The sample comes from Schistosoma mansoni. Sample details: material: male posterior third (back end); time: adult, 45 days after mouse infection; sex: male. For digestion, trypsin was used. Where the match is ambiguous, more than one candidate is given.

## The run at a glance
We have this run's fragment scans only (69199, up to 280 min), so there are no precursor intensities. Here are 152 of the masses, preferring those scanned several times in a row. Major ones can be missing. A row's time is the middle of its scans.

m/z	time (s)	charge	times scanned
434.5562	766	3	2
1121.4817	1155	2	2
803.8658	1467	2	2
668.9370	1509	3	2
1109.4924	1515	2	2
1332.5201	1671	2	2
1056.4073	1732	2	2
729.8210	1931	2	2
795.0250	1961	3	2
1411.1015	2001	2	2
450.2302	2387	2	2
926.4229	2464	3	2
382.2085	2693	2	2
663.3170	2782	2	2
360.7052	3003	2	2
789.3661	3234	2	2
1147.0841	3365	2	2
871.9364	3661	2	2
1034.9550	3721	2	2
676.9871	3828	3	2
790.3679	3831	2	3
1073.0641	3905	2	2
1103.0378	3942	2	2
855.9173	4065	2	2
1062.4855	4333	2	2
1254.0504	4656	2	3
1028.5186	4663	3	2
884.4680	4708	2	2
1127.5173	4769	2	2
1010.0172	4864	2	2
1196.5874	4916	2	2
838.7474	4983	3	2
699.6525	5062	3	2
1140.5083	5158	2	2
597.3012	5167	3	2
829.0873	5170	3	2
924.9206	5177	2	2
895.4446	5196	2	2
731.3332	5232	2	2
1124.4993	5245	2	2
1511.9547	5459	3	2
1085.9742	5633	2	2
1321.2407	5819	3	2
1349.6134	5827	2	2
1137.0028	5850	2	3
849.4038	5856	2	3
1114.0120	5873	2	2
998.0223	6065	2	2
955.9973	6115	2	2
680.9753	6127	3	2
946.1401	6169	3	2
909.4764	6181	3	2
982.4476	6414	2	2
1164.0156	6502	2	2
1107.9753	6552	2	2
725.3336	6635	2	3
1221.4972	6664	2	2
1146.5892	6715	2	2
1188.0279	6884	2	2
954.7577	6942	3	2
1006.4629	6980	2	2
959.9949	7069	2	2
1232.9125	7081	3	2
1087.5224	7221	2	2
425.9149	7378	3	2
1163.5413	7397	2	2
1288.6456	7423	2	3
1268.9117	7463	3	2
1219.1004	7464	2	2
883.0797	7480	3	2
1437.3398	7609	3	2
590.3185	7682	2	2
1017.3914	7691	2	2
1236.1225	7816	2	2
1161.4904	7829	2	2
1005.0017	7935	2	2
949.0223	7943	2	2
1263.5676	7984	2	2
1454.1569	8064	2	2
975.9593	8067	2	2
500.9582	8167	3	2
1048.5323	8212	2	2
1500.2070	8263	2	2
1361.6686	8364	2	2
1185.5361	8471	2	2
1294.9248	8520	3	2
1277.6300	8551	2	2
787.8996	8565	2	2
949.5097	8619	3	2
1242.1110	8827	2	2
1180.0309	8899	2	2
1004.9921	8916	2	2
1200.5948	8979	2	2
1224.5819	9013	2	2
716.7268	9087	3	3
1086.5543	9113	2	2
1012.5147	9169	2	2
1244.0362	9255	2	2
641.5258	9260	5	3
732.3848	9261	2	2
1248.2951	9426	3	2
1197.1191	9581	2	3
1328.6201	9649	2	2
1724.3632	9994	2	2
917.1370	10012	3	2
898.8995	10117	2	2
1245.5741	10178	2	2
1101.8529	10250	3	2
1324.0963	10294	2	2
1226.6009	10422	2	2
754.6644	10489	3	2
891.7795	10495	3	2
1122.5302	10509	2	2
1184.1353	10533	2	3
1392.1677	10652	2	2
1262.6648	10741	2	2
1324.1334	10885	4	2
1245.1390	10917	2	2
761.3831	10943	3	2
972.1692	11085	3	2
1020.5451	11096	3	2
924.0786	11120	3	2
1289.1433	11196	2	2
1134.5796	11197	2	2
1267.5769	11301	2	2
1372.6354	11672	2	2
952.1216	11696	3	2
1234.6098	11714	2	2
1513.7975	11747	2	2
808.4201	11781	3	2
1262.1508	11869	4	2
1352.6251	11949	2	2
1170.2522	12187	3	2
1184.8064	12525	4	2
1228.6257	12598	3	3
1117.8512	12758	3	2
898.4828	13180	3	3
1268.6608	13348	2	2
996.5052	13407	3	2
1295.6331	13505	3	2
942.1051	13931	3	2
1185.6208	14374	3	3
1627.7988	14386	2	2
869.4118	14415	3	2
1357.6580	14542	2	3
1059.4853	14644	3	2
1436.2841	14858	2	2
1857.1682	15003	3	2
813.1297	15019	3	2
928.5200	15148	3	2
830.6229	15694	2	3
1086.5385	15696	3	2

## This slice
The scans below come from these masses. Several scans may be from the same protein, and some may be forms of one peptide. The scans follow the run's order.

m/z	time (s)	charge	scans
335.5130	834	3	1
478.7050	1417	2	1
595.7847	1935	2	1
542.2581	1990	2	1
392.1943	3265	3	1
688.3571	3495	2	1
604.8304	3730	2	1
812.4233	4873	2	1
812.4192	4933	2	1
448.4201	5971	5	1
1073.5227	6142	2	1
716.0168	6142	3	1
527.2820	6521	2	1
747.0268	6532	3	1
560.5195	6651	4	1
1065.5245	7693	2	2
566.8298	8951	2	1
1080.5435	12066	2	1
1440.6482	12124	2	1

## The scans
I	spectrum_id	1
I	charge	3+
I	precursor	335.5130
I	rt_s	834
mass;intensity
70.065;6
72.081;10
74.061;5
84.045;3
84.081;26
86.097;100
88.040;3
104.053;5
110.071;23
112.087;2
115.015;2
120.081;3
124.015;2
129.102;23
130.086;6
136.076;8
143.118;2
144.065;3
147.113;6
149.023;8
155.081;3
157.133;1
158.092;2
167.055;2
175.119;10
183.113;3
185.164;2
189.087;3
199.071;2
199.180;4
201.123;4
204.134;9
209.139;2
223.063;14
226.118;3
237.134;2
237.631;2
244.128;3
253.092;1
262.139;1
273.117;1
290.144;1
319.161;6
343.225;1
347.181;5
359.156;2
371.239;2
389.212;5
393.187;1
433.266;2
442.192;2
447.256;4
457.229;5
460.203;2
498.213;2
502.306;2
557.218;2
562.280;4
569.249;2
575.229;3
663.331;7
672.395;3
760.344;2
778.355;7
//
Marked peaks:
mz,ion
147.113,y1
74.061,y1^2+
204.134,y2
319.161,y3
447.256,y4
562.280,y5
663.331,y6
778.355,y7
129.102,y1-H2O
130.086,y1-NH3
760.344,y7-H2O
199.180,a2
244.128,internal-DK
359.156,internal-DKD
460.203,internal-DTDK
84.081,Imm-K-NH3
86.097,Imm-L/I
88.040,Imm-D
Suggested sequence: ILDTDKDGK - confident, 99%

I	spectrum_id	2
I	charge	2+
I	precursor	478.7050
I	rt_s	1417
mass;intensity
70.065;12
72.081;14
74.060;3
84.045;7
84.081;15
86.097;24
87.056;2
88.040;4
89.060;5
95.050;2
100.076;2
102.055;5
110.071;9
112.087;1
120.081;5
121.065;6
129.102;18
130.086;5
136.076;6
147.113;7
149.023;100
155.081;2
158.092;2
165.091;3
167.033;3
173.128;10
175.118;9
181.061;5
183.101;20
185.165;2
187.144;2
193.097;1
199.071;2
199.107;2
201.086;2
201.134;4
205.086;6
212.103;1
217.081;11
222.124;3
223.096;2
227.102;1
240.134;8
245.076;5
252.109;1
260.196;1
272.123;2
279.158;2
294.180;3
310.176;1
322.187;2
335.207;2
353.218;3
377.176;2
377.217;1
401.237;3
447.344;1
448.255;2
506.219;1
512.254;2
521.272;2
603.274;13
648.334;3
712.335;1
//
Marked peaks:
mz,ion
147.113,y1
294.180,y2
512.254,y4
712.335,y6
245.076,b2
129.102,y1-H2O
130.086,y1-NH3
377.217,y3-CH4SO
448.255,y4-CH4SO
648.334,y6-CH4SO
88.040,a1
217.081,a2
84.045,Imm-E-H2O
84.081,Imm-K-NH3
102.055,Imm-E
120.081,Imm-F
Suggested sequence: DEAEAM[+15.9949]FK - probable, 90%

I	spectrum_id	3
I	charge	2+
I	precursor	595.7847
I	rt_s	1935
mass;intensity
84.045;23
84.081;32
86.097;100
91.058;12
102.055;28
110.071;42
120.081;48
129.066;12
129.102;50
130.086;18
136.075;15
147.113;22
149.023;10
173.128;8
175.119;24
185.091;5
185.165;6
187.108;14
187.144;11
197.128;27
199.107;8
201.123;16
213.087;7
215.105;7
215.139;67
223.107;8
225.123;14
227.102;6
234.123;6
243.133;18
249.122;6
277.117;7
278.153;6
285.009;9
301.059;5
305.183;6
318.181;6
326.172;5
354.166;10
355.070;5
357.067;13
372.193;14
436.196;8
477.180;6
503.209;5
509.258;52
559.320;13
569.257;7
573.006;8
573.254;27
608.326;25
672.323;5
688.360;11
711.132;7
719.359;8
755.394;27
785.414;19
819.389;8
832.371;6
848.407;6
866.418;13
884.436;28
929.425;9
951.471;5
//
Marked peaks:
mz,ion
175.119,y1
436.196,y3
573.254,y4
672.323,y5
819.389,y6
243.133,b2
509.258,y4-CH4SO
608.326,y5-CH4SO
755.394,y6-CH4SO
884.436,y7-CH4SO
225.123,b2-H2O
354.166,b3-H2O
102.055,a1
215.139,a2
84.045,Imm-E-H2O
86.097,Imm-L/I
110.071,Imm-H
120.081,Imm-F
Suggested sequence: EIEFVHNM[+15.9949]R - confident, 99%

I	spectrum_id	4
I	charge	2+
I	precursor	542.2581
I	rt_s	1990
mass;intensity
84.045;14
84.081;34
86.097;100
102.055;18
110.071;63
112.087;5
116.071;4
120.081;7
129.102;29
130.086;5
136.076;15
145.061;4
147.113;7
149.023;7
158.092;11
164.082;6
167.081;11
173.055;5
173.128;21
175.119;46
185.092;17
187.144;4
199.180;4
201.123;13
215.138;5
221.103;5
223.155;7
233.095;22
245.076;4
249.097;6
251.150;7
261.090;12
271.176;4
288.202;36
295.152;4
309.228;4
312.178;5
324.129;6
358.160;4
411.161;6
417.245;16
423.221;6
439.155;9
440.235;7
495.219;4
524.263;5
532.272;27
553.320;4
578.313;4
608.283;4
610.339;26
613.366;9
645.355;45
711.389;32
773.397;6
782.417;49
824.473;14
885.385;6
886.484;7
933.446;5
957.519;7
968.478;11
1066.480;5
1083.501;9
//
Marked peaks:
mz,ion
175.119,y1
288.202,y2
417.245,y3
532.272,y4
645.355,y5
782.417,y6
968.478,y8
173.055,b2
439.155,b4
158.092,y1-NH3
271.176,y2-NH3
145.061,a2
411.161,a4
1083.501,parent
223.155,internal-HL-CO
245.076,internal-DE
251.150,internal-HL
324.129,internal-GEH
358.160,internal-LDE
495.219,internal-EHLD
84.045,Imm-E-H2O
86.097,Imm-L/I
102.055,Imm-E
110.071,Imm-H
112.087,Imm-R-NH3
Suggested sequence: N[+0.9840]GEHLDEIR - confident, 98%

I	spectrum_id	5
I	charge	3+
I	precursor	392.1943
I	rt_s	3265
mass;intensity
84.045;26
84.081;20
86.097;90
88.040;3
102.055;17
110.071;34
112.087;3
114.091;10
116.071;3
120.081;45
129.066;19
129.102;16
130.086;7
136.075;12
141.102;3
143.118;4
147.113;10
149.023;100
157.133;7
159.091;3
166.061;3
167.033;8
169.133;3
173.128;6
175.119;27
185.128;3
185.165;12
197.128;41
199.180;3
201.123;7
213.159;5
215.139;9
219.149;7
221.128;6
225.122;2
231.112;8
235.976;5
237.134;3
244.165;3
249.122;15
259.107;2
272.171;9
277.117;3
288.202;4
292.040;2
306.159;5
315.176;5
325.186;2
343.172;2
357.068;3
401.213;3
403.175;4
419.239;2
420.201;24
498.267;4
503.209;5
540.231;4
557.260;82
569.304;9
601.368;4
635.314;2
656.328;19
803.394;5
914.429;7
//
Compared with scan 3, this peptide measures about 15.99 Da lighter. Shared peaks include that scan's y1. Shifted by that mass: that scan's y3 to 420.201, y4 to 557.260, y5 to 656.328, y6 to 803.394.
Marked peaks:
mz,ion
175.119,y1
306.159,y2
420.201,y3
557.260,y4
656.328,y5
803.394,y6
403.175,y3-NH3
540.231,y4-NH3
914.429,y7-H2O
225.122,b2-H2O
102.055,a1
215.139,a2
237.134,internal-VH
249.122,internal-EF-CO
259.107,internal-EF-H2O
277.117,internal-EF
84.045,Imm-E-H2O
86.097,Imm-L/I
110.071,Imm-H
112.087,Imm-R-NH3
120.081,Imm-F
Suggested sequence: EIEFVHNMR - confident, 99%

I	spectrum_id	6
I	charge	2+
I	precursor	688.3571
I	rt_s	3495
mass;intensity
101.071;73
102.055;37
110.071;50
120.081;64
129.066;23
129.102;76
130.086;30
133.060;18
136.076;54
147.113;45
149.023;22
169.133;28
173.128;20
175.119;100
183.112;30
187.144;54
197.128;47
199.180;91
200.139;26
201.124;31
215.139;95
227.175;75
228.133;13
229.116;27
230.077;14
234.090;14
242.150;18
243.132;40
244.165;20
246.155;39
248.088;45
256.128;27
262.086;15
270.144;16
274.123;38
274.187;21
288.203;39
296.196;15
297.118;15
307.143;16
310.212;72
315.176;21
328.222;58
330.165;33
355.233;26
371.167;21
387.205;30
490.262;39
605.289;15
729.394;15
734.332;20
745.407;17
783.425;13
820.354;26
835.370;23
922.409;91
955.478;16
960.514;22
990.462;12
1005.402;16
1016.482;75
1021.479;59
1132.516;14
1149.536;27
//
Marked peaks:
mz,ion
175.119,y1
274.187,y2
490.262,y4
605.289,y5
734.332,y6
835.370,y7
922.409,y8
1021.479,y9
1149.536,y10
227.175,b2
355.233,b3
1132.516,y10-NH3
955.478,b9-H2O
199.180,a2
101.071,Imm-Q
102.055,Imm-E
Suggested sequence: LIQVSTEDSEVR - confident, 99%

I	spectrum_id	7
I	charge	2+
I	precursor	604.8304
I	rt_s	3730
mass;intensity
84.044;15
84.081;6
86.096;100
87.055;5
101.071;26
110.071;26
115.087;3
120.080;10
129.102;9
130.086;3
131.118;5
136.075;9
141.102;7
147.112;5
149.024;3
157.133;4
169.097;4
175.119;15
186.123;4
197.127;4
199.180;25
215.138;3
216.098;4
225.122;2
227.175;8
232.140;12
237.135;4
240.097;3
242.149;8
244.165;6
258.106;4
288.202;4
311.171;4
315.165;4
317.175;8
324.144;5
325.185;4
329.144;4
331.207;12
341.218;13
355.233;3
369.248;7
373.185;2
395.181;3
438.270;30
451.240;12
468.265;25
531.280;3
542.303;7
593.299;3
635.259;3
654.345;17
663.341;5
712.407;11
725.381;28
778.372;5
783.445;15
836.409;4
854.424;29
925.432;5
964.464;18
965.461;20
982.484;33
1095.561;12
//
Marked peaks:
mz,ion
175.119,y1
232.140,y2
331.207,y3
468.265,y4
654.345,y5
725.381,y6
854.424,y7
982.484,y8
1095.561,y9
227.175,b2
355.233,b3
451.240,y4-NH3
836.409,y7-H2O
964.464,y8-H2O
965.461,y8-NH3
199.180,a2
237.135,internal-HV
240.097,internal-QE-H2O
242.149,internal-LQ
258.106,internal-QE
324.144,internal-WH
329.144,internal-QEA
395.181,internal-AWH
84.044,Imm-E-H2O
86.096,Imm-L/I
101.071,Imm-Q
110.071,Imm-H
Suggested sequence: ILQEAWHVGR - confident, 99%

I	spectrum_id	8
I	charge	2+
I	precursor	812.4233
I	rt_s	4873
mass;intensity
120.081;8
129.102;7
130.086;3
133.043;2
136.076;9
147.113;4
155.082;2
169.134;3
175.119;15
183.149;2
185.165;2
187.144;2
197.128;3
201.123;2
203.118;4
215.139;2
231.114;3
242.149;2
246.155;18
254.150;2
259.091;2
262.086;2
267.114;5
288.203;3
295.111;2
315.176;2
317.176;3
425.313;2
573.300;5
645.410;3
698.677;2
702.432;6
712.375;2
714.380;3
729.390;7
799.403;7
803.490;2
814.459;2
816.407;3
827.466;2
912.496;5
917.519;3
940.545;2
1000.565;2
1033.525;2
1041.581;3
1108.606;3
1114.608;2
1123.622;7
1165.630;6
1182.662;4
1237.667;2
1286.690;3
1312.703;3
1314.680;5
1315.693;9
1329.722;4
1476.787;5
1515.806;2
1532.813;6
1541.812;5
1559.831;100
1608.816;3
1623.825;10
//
Marked peaks:
mz,ion
175.119,y1
246.155,y2
573.300,y5
729.390,y6
1182.662,y11
1329.722,y12
1476.787,y13
295.111,b2
712.375,y6-NH3
799.403,y7-NH3
912.496,y8-NH3
1108.606,y10-NH3
1165.630,y11-NH3
1312.703,y12-NH3
231.114,b2-CH4SO
1033.525,b9-H2O
1314.680,b12-CH4SO
267.114,a2
1623.825,parent
254.150,internal-GPV
120.081,Imm-F
Suggested sequence: M[+15.9949]FFGPVISRPTEAR - probable, 90%

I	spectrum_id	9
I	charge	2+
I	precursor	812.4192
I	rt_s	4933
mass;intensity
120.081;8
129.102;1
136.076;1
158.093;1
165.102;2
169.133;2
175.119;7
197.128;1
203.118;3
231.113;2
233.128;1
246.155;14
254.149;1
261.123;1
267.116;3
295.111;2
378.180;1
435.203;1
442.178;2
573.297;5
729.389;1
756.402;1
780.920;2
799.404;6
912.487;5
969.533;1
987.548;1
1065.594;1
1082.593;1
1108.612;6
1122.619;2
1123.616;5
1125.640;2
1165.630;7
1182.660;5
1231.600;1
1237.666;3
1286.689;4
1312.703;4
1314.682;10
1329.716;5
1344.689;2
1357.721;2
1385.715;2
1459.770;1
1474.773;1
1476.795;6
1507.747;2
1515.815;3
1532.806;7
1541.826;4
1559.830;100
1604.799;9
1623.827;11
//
The same precursor as scan 8. Shared peaks include scan 8's b2, y1, y2, y5, y6, y11, y12 and y13.
Marked peaks:
mz,ion
175.119,y1
246.155,y2
573.297,y5
729.389,y6
1125.640,y10
1182.660,y11
1329.716,y12
1476.795,y13
295.111,b2
442.178,b3
158.093,y1-NH3
799.404,y7-NH3
912.487,y8-NH3
1108.612,y10-NH3
1165.630,y11-NH3
1312.703,y12-NH3
1459.770,y13-NH3
231.113,b2-CH4SO
378.180,b3-CH4SO
435.203,b4-CH4SO
1314.682,b12-CH4SO
1385.715,b13-CH4SO
267.116,a2
1623.827,parent
254.149,internal-GPV
120.081,Imm-F
Suggested sequence: M[+15.9949]FFGPVISRPTEAR - confident, 99%

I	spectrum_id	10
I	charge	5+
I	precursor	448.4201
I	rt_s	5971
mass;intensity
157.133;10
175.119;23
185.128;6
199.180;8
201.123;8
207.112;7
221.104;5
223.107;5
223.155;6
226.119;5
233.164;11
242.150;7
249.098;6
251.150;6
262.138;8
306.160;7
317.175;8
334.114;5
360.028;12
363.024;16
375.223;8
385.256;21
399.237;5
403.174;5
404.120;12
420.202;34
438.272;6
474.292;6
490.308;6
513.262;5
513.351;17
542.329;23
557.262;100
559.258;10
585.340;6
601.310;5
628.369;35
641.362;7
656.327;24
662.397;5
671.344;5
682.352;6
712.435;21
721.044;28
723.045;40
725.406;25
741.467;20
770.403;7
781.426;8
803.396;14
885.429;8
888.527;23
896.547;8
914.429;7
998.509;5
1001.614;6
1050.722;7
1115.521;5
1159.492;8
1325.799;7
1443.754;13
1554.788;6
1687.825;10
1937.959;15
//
Compared with scan 5, this peptide measures about 1063.50 Da heavier. Shared peaks include that scan's y1, y2, y3, y4, y5 and y6.
Marked peaks:
mz,ion
175.119,y1
306.160,y2
420.202,y3
557.262,y4
656.327,y5
803.396,y6
1443.754,y11
1687.825,y13
1937.959,y15
403.174,y3-NH3
914.429,y7-H2O
1554.788,y12-H2O
399.237,internal-EIR
Suggested sequence: NGEHLDEIREIEFVHNMR - confident, 99%

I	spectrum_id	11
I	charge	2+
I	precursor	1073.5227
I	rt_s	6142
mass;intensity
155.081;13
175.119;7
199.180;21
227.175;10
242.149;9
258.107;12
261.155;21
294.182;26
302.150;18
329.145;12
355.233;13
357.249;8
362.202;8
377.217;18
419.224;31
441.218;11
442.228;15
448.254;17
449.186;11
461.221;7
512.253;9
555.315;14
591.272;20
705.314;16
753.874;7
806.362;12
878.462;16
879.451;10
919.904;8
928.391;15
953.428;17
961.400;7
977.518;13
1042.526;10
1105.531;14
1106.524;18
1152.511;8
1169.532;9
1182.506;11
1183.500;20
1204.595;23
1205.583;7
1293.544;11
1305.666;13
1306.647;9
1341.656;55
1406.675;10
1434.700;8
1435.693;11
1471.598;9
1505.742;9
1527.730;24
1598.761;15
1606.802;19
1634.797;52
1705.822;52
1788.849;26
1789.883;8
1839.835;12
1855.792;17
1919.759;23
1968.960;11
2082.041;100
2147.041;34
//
Against scan 2, the neutral mass is about 1189.64 Da heavier. The peaks in common include scan 2's y2 and y4. Shifted by that mass: scan 2's b2 to 1434.700 (b12 here).
Marked peaks:
mz,ion
294.182,y2
441.218,y3
512.253,y4
1169.532,y10
227.175,b2
355.233,b3
555.315,b5
878.462,b7
977.518,b8
1305.666,b11
1434.700,b12
1505.742,b13
1634.797,b14
1705.822,b15
377.217,y3-CH4SO
448.254,y4-CH4SO
1105.531,y10-CH4SO
1152.511,y10-NH3
1204.595,y11-CH4SO
1341.656,y12-CH4SO
1527.730,y13-CH4SO
1598.761,y14-CH4SO
1968.960,y17-CH4SO
199.180,a2
1606.802,a14
329.145,internal-QEA
442.228,internal-LQEA
1435.693,b12 M+1
Suggested sequence: ILQEAWHVGRDEAEAM[+15.9949]FK - confident, 99%

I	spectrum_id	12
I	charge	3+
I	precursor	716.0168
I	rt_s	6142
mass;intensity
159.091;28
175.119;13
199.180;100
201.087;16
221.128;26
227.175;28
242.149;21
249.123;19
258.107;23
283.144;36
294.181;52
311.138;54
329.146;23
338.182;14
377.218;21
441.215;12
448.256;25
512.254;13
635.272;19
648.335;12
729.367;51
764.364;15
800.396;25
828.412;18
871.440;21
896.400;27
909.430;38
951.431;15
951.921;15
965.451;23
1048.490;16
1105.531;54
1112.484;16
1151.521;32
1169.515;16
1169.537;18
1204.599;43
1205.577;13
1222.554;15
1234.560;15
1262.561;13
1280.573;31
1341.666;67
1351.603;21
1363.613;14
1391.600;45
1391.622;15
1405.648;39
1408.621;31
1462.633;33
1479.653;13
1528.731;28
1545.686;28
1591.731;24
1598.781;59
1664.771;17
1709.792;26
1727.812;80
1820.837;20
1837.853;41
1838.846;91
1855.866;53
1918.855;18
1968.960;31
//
The same neutral mass as scan 11, in a different charge state and at about the same time. The peaks in common include scan 11's b2, y2, y3, y4 and y10.
Marked peaks:
mz,ion
294.181,y2
441.215,y3
512.254,y4
1112.484,y9
1169.515,y10
1405.648,y12
1591.731,y13
896.400,y15^2+
227.175,b2
377.218,y3-CH4SO
448.256,y4-CH4SO
648.335,y6-CH4SO
1151.521,y10-H2O
1204.599,y11-CH4SO
1727.812,y15-CH4SO
1855.866,y16-CH4SO
951.431,y16-H2O^2+
951.921,y16-NH3^2+
1968.960,y17-CH4SO
199.180,a2
329.146,internal-QEA
159.091,Imm-W
Suggested sequence: ILQEAWHVGRDEAEAM[+15.9949]FK - confident, 99%

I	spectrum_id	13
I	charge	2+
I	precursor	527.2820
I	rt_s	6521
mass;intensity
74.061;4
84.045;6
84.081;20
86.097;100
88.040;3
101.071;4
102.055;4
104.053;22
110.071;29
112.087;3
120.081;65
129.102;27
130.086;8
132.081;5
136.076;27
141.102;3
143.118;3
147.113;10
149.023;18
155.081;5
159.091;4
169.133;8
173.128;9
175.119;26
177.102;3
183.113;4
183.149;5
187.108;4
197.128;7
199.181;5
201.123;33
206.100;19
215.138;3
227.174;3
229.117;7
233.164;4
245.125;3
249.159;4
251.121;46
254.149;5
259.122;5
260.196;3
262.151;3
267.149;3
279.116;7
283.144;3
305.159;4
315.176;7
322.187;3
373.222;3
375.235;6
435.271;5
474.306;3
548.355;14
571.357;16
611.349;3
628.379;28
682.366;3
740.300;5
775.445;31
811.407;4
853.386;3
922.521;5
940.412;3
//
Marked peaks:
mz,ion
175.119,y1
262.151,y2
375.235,y3
474.306,y4
571.357,y5
628.379,y6
775.445,y7
922.521,y8
279.116,b2
245.125,y2-NH3
611.349,y6-NH3
251.121,a2
155.081,internal-GP
169.133,internal-PV-CO
173.128,internal-IS-CO
183.113,internal-IS-H2O
197.128,internal-PV
201.123,internal-IS
254.149,internal-GPV
86.097,Imm-L/I
104.053,Imm-M
112.087,Imm-R-NH3
120.081,Imm-F
Suggested sequence: MFFGPVISR - confident, 99%

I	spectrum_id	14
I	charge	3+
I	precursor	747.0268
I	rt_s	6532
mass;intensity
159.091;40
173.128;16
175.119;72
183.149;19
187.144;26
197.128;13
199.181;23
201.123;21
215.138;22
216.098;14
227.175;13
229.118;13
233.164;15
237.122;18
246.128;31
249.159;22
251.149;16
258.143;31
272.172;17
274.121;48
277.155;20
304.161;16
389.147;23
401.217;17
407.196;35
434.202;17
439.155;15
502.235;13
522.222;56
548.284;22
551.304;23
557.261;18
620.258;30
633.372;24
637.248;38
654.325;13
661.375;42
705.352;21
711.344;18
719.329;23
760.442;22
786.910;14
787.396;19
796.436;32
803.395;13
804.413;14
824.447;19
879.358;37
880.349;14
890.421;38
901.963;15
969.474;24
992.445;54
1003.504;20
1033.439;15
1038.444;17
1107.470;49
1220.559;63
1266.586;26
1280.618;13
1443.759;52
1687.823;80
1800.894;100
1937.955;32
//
Relative to scan 10, the neutral mass is about 0.99 Da heavier. Recurring here: that scan's y1, y4, y6, y11, y13 and y15.
Marked peaks:
mz,ion
175.119,y1
557.261,y4
803.395,y6
1443.759,y11
786.910,y12^2+
1687.823,y13
1800.894,y14
1937.955,y15
969.474,y15^2+
439.155,b4
654.325,b11^2+
Suggested sequence: N[+0.9840]GEHLDEIREIEFVHNMR - likely, 80% or something unlisted - unlikely, 20%

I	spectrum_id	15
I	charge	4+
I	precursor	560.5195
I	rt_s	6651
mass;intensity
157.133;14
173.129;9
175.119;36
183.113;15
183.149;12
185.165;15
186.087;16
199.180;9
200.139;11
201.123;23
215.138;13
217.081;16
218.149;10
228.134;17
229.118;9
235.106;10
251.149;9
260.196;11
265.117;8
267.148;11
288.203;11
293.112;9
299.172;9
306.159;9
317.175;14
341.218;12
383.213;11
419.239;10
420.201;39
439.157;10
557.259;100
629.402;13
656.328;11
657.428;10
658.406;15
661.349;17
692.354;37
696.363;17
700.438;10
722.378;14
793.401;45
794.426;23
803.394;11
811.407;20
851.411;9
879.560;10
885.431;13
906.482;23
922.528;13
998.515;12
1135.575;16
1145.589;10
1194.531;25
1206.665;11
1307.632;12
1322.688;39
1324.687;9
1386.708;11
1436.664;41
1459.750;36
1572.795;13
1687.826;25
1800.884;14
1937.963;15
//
Relative to scan 10, the neutral mass is about 0.98 Da heavier. The peaks in common include scan 10's y1, y2, y3, y4, y5, y6, y13 and y15.
Marked peaks:
mz,ion
175.119,y1
306.159,y2
420.201,y3
557.259,y4
656.328,y5
803.394,y6
722.378,y11^2+
1572.795,y12
1687.826,y13
1800.884,y14
1937.963,y15
439.157,b4
1194.531,b10
1307.632,b11
1436.664,b12
Suggested sequence: N[+0.9840]GEHLDEIREIEFVHNMR - probable, 95%

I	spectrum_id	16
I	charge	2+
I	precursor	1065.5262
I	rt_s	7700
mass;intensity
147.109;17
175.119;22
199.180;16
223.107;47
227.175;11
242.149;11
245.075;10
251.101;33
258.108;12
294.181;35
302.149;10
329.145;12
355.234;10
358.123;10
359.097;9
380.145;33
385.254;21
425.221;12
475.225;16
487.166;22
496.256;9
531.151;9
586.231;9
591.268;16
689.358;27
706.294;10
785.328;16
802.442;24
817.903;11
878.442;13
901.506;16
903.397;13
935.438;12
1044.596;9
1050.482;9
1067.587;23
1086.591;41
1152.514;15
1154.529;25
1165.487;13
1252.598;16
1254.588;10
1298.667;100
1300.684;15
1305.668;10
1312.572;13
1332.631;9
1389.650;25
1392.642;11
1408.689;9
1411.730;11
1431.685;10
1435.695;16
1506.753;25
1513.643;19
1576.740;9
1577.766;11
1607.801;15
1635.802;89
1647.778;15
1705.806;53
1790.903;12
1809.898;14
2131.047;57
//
Against scan 12, the neutral mass is about 15.99 Da lighter. Shared peaks include scan 12's b2 and y2. Moved by the same mass: that scan's y3 to 425.221, y4 to 496.256, y12 to 1389.650.
Marked peaks:
mz,ion
294.181,y2
425.221,y3
496.256,y4
1252.598,y11
1389.650,y12
227.175,b2
355.234,b3
878.442,b7
1305.668,b11
817.903,b14^2+
1705.806,b15
199.180,a2
Suggested sequence: ILQEAWHVGRDEAEAMFK - probable, 90%

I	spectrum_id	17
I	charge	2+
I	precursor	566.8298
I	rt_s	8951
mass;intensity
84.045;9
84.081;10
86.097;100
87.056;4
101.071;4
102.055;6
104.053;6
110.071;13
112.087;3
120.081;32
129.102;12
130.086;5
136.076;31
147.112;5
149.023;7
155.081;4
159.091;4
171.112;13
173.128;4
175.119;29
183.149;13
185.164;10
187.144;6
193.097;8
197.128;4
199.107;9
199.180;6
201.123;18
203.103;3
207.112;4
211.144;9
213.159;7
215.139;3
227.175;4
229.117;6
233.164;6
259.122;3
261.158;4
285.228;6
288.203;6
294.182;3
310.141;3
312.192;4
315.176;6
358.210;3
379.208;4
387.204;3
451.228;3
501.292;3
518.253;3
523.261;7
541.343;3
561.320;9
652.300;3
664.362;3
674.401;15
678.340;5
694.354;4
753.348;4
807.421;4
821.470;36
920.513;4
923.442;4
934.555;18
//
Marked peaks:
mz,ion
175.119,y1
288.203,y2
561.320,y4
674.401,y5
821.470,y6
934.555,y7
199.107,b2
312.192,b3
294.182,b3-H2O
171.112,a2
183.149,internal-PL-CO
199.180,internal-LL-CO
211.144,internal-PL
227.175,internal-LL
233.164,internal-LF-CO
261.158,internal-LF
358.210,internal-PLF
387.204,internal-IC[+57.0215]L
86.097,Imm-L/I
112.087,Imm-R-NH3
120.081,Imm-F
Suggested sequence: TPLFIC[+57.0215]LLR - confident, 99%
Likely also present: LGPPDAILGITEAYNR/3 at m/z 567.30, with y4 523.261, y5 652.300, b7 664.362, y6 753.348

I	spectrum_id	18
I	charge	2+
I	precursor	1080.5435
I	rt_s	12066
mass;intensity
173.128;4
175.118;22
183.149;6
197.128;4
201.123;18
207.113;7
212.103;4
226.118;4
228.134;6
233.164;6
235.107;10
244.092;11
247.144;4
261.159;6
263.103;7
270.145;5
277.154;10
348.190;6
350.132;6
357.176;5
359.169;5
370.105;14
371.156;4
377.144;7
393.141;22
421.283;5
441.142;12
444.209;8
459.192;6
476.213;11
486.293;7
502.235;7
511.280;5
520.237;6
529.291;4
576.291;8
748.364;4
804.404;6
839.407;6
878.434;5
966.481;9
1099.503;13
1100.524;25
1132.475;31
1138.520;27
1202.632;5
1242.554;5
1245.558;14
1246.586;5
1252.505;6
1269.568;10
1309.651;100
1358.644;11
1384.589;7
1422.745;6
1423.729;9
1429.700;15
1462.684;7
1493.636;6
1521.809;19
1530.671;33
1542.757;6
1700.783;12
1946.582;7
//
Marked peaks:
mz,ion
175.118,y1
839.407,y7
1099.503,y9
1309.651,y11
1422.745,y12
1521.809,y13
393.141,b3
371.156,internal-PGSE
377.144,internal-NDF
421.283,internal-IPLP
476.213,internal-NDFV
Suggested sequence: YNDFVVIPLPYPGSEFFR - probable, 90%

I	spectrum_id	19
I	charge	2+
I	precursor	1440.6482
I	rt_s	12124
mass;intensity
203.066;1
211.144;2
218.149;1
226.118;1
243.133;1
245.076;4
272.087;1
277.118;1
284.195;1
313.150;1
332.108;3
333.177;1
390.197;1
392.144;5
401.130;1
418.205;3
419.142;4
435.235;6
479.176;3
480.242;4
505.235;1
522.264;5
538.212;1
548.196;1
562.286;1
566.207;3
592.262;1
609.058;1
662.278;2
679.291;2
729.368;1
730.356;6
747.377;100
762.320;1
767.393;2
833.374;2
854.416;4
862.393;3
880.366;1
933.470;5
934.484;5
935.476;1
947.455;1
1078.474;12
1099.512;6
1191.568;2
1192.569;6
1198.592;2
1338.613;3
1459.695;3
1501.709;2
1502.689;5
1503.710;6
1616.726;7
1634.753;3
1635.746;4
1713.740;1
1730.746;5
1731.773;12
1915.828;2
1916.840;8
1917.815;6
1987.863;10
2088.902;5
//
Marked peaks:
mz,ion
435.235,y3
522.264,y4
747.377,y6
862.393,y7
1078.474,y9
1191.568,y10
1338.613,y11
1501.709,y12
1616.726,y13
1730.746,y14
1916.840,y15
1987.863,y16
2088.902,y17
679.291,b6
418.205,y3-NH3
505.235,y4-NH3
729.368,y6-H2O
730.356,y6-NH3
1713.740,y14-NH3
203.066,internal-SD
226.118,internal-PQ
245.076,internal-DE
277.118,internal-EF
313.150,internal-PQS
332.108,internal-SDE
392.144,internal-DEF
419.142,internal-SSDE
479.176,internal-SDEF
Suggested sequence: ISSDEFLTAWNDYFLSEDPQSPYR - confident, 99%

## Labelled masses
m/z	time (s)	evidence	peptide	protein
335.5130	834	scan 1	ILDTDKDGK	EF-hand domain-containing protein (A0A5K4FCA5)
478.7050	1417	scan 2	DEAEAM[+15.9949]FK	EF-hand domain-containing protein (A0A5K4FCA5)
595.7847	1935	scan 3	EIEFVHNM[+15.9949]R	EF-hand domain-containing protein (A0A5K4FCA5)
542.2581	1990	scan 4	N[+0.9840]GEHLDEIR	EF-hand domain-containing protein (A0A5K4FCA5)
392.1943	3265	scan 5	EIEFVHNMR	EF-hand domain-containing protein (A0A5K4FCA5)
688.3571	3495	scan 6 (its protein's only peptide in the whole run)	LIQVSTEDSEVR	WD_REPEATS_REGION domain-containing protein (A0A5K4F0N4) (rests on one peptide)
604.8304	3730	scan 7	ILQEAWHVGR	EF-hand domain-containing protein (A0A5K4FCA5)
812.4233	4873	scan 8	M[+15.9949]FFGPVISRPTEAR	EF-hand domain-containing protein (A0A5K4FCA5)
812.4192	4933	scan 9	M[+15.9949]FFGPVISRPTEAR	EF-hand domain-containing protein (A0A5K4FCA5)
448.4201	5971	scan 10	NGEHLDEIREIEFVHNMR	EF-hand domain-containing protein (A0A5K4FCA5)
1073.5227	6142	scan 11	ILQEAWHVGRDEAEAM[+15.9949]FK	EF-hand domain-containing protein (A0A5K4FCA5)
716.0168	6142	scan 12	ILQEAWHVGRDEAEAM[+15.9949]FK	EF-hand domain-containing protein (A0A5K4FCA5)
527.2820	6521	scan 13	MFFGPVISR	EF-hand domain-containing protein (A0A5K4FCA5)
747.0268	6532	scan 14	N[+0.9840]GEHLDEIREIEFVHNMR (uncertain)	EF-hand domain-containing protein (A0A5K4FCA5), if the peptide is right
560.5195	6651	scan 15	N[+0.9840]GEHLDEIREIEFVHNMR	EF-hand domain-containing protein (A0A5K4FCA5)
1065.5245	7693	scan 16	ILQEAWHVGRDEAEAMFK	EF-hand domain-containing protein (A0A5K4FCA5)
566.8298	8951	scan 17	TPLFIC[+57.0215]LLR	Myotubularin-related protein 14 (A0A3Q0KHX5)
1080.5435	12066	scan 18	YNDFVVIPLPYPGSEFFR	Myotubularin-related protein 14 (A0A3Q0KHX5)
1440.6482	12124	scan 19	ISSDEFLTAWNDYFLSEDPQSPYR	EF-hand domain-containing protein (A0A5K4FCA5)

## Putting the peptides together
- Scans 1, 2, 3, 4, 5, 7, 8, 9, 10, 11, 12, 13, 15, 16 and 19: 10 peptides of EF-hand domain-containing protein (A0A5K4FCA5). These scans cover residues 268-285 and 322-386 of its 386 residues. Scan 14 may belong here too.
- Scans 17 and 18: 2 peptides of Myotubularin-related protein 14 (A0A3Q0KHX5). These scans cover residues 209-226 and 308-316 of its 557 residues.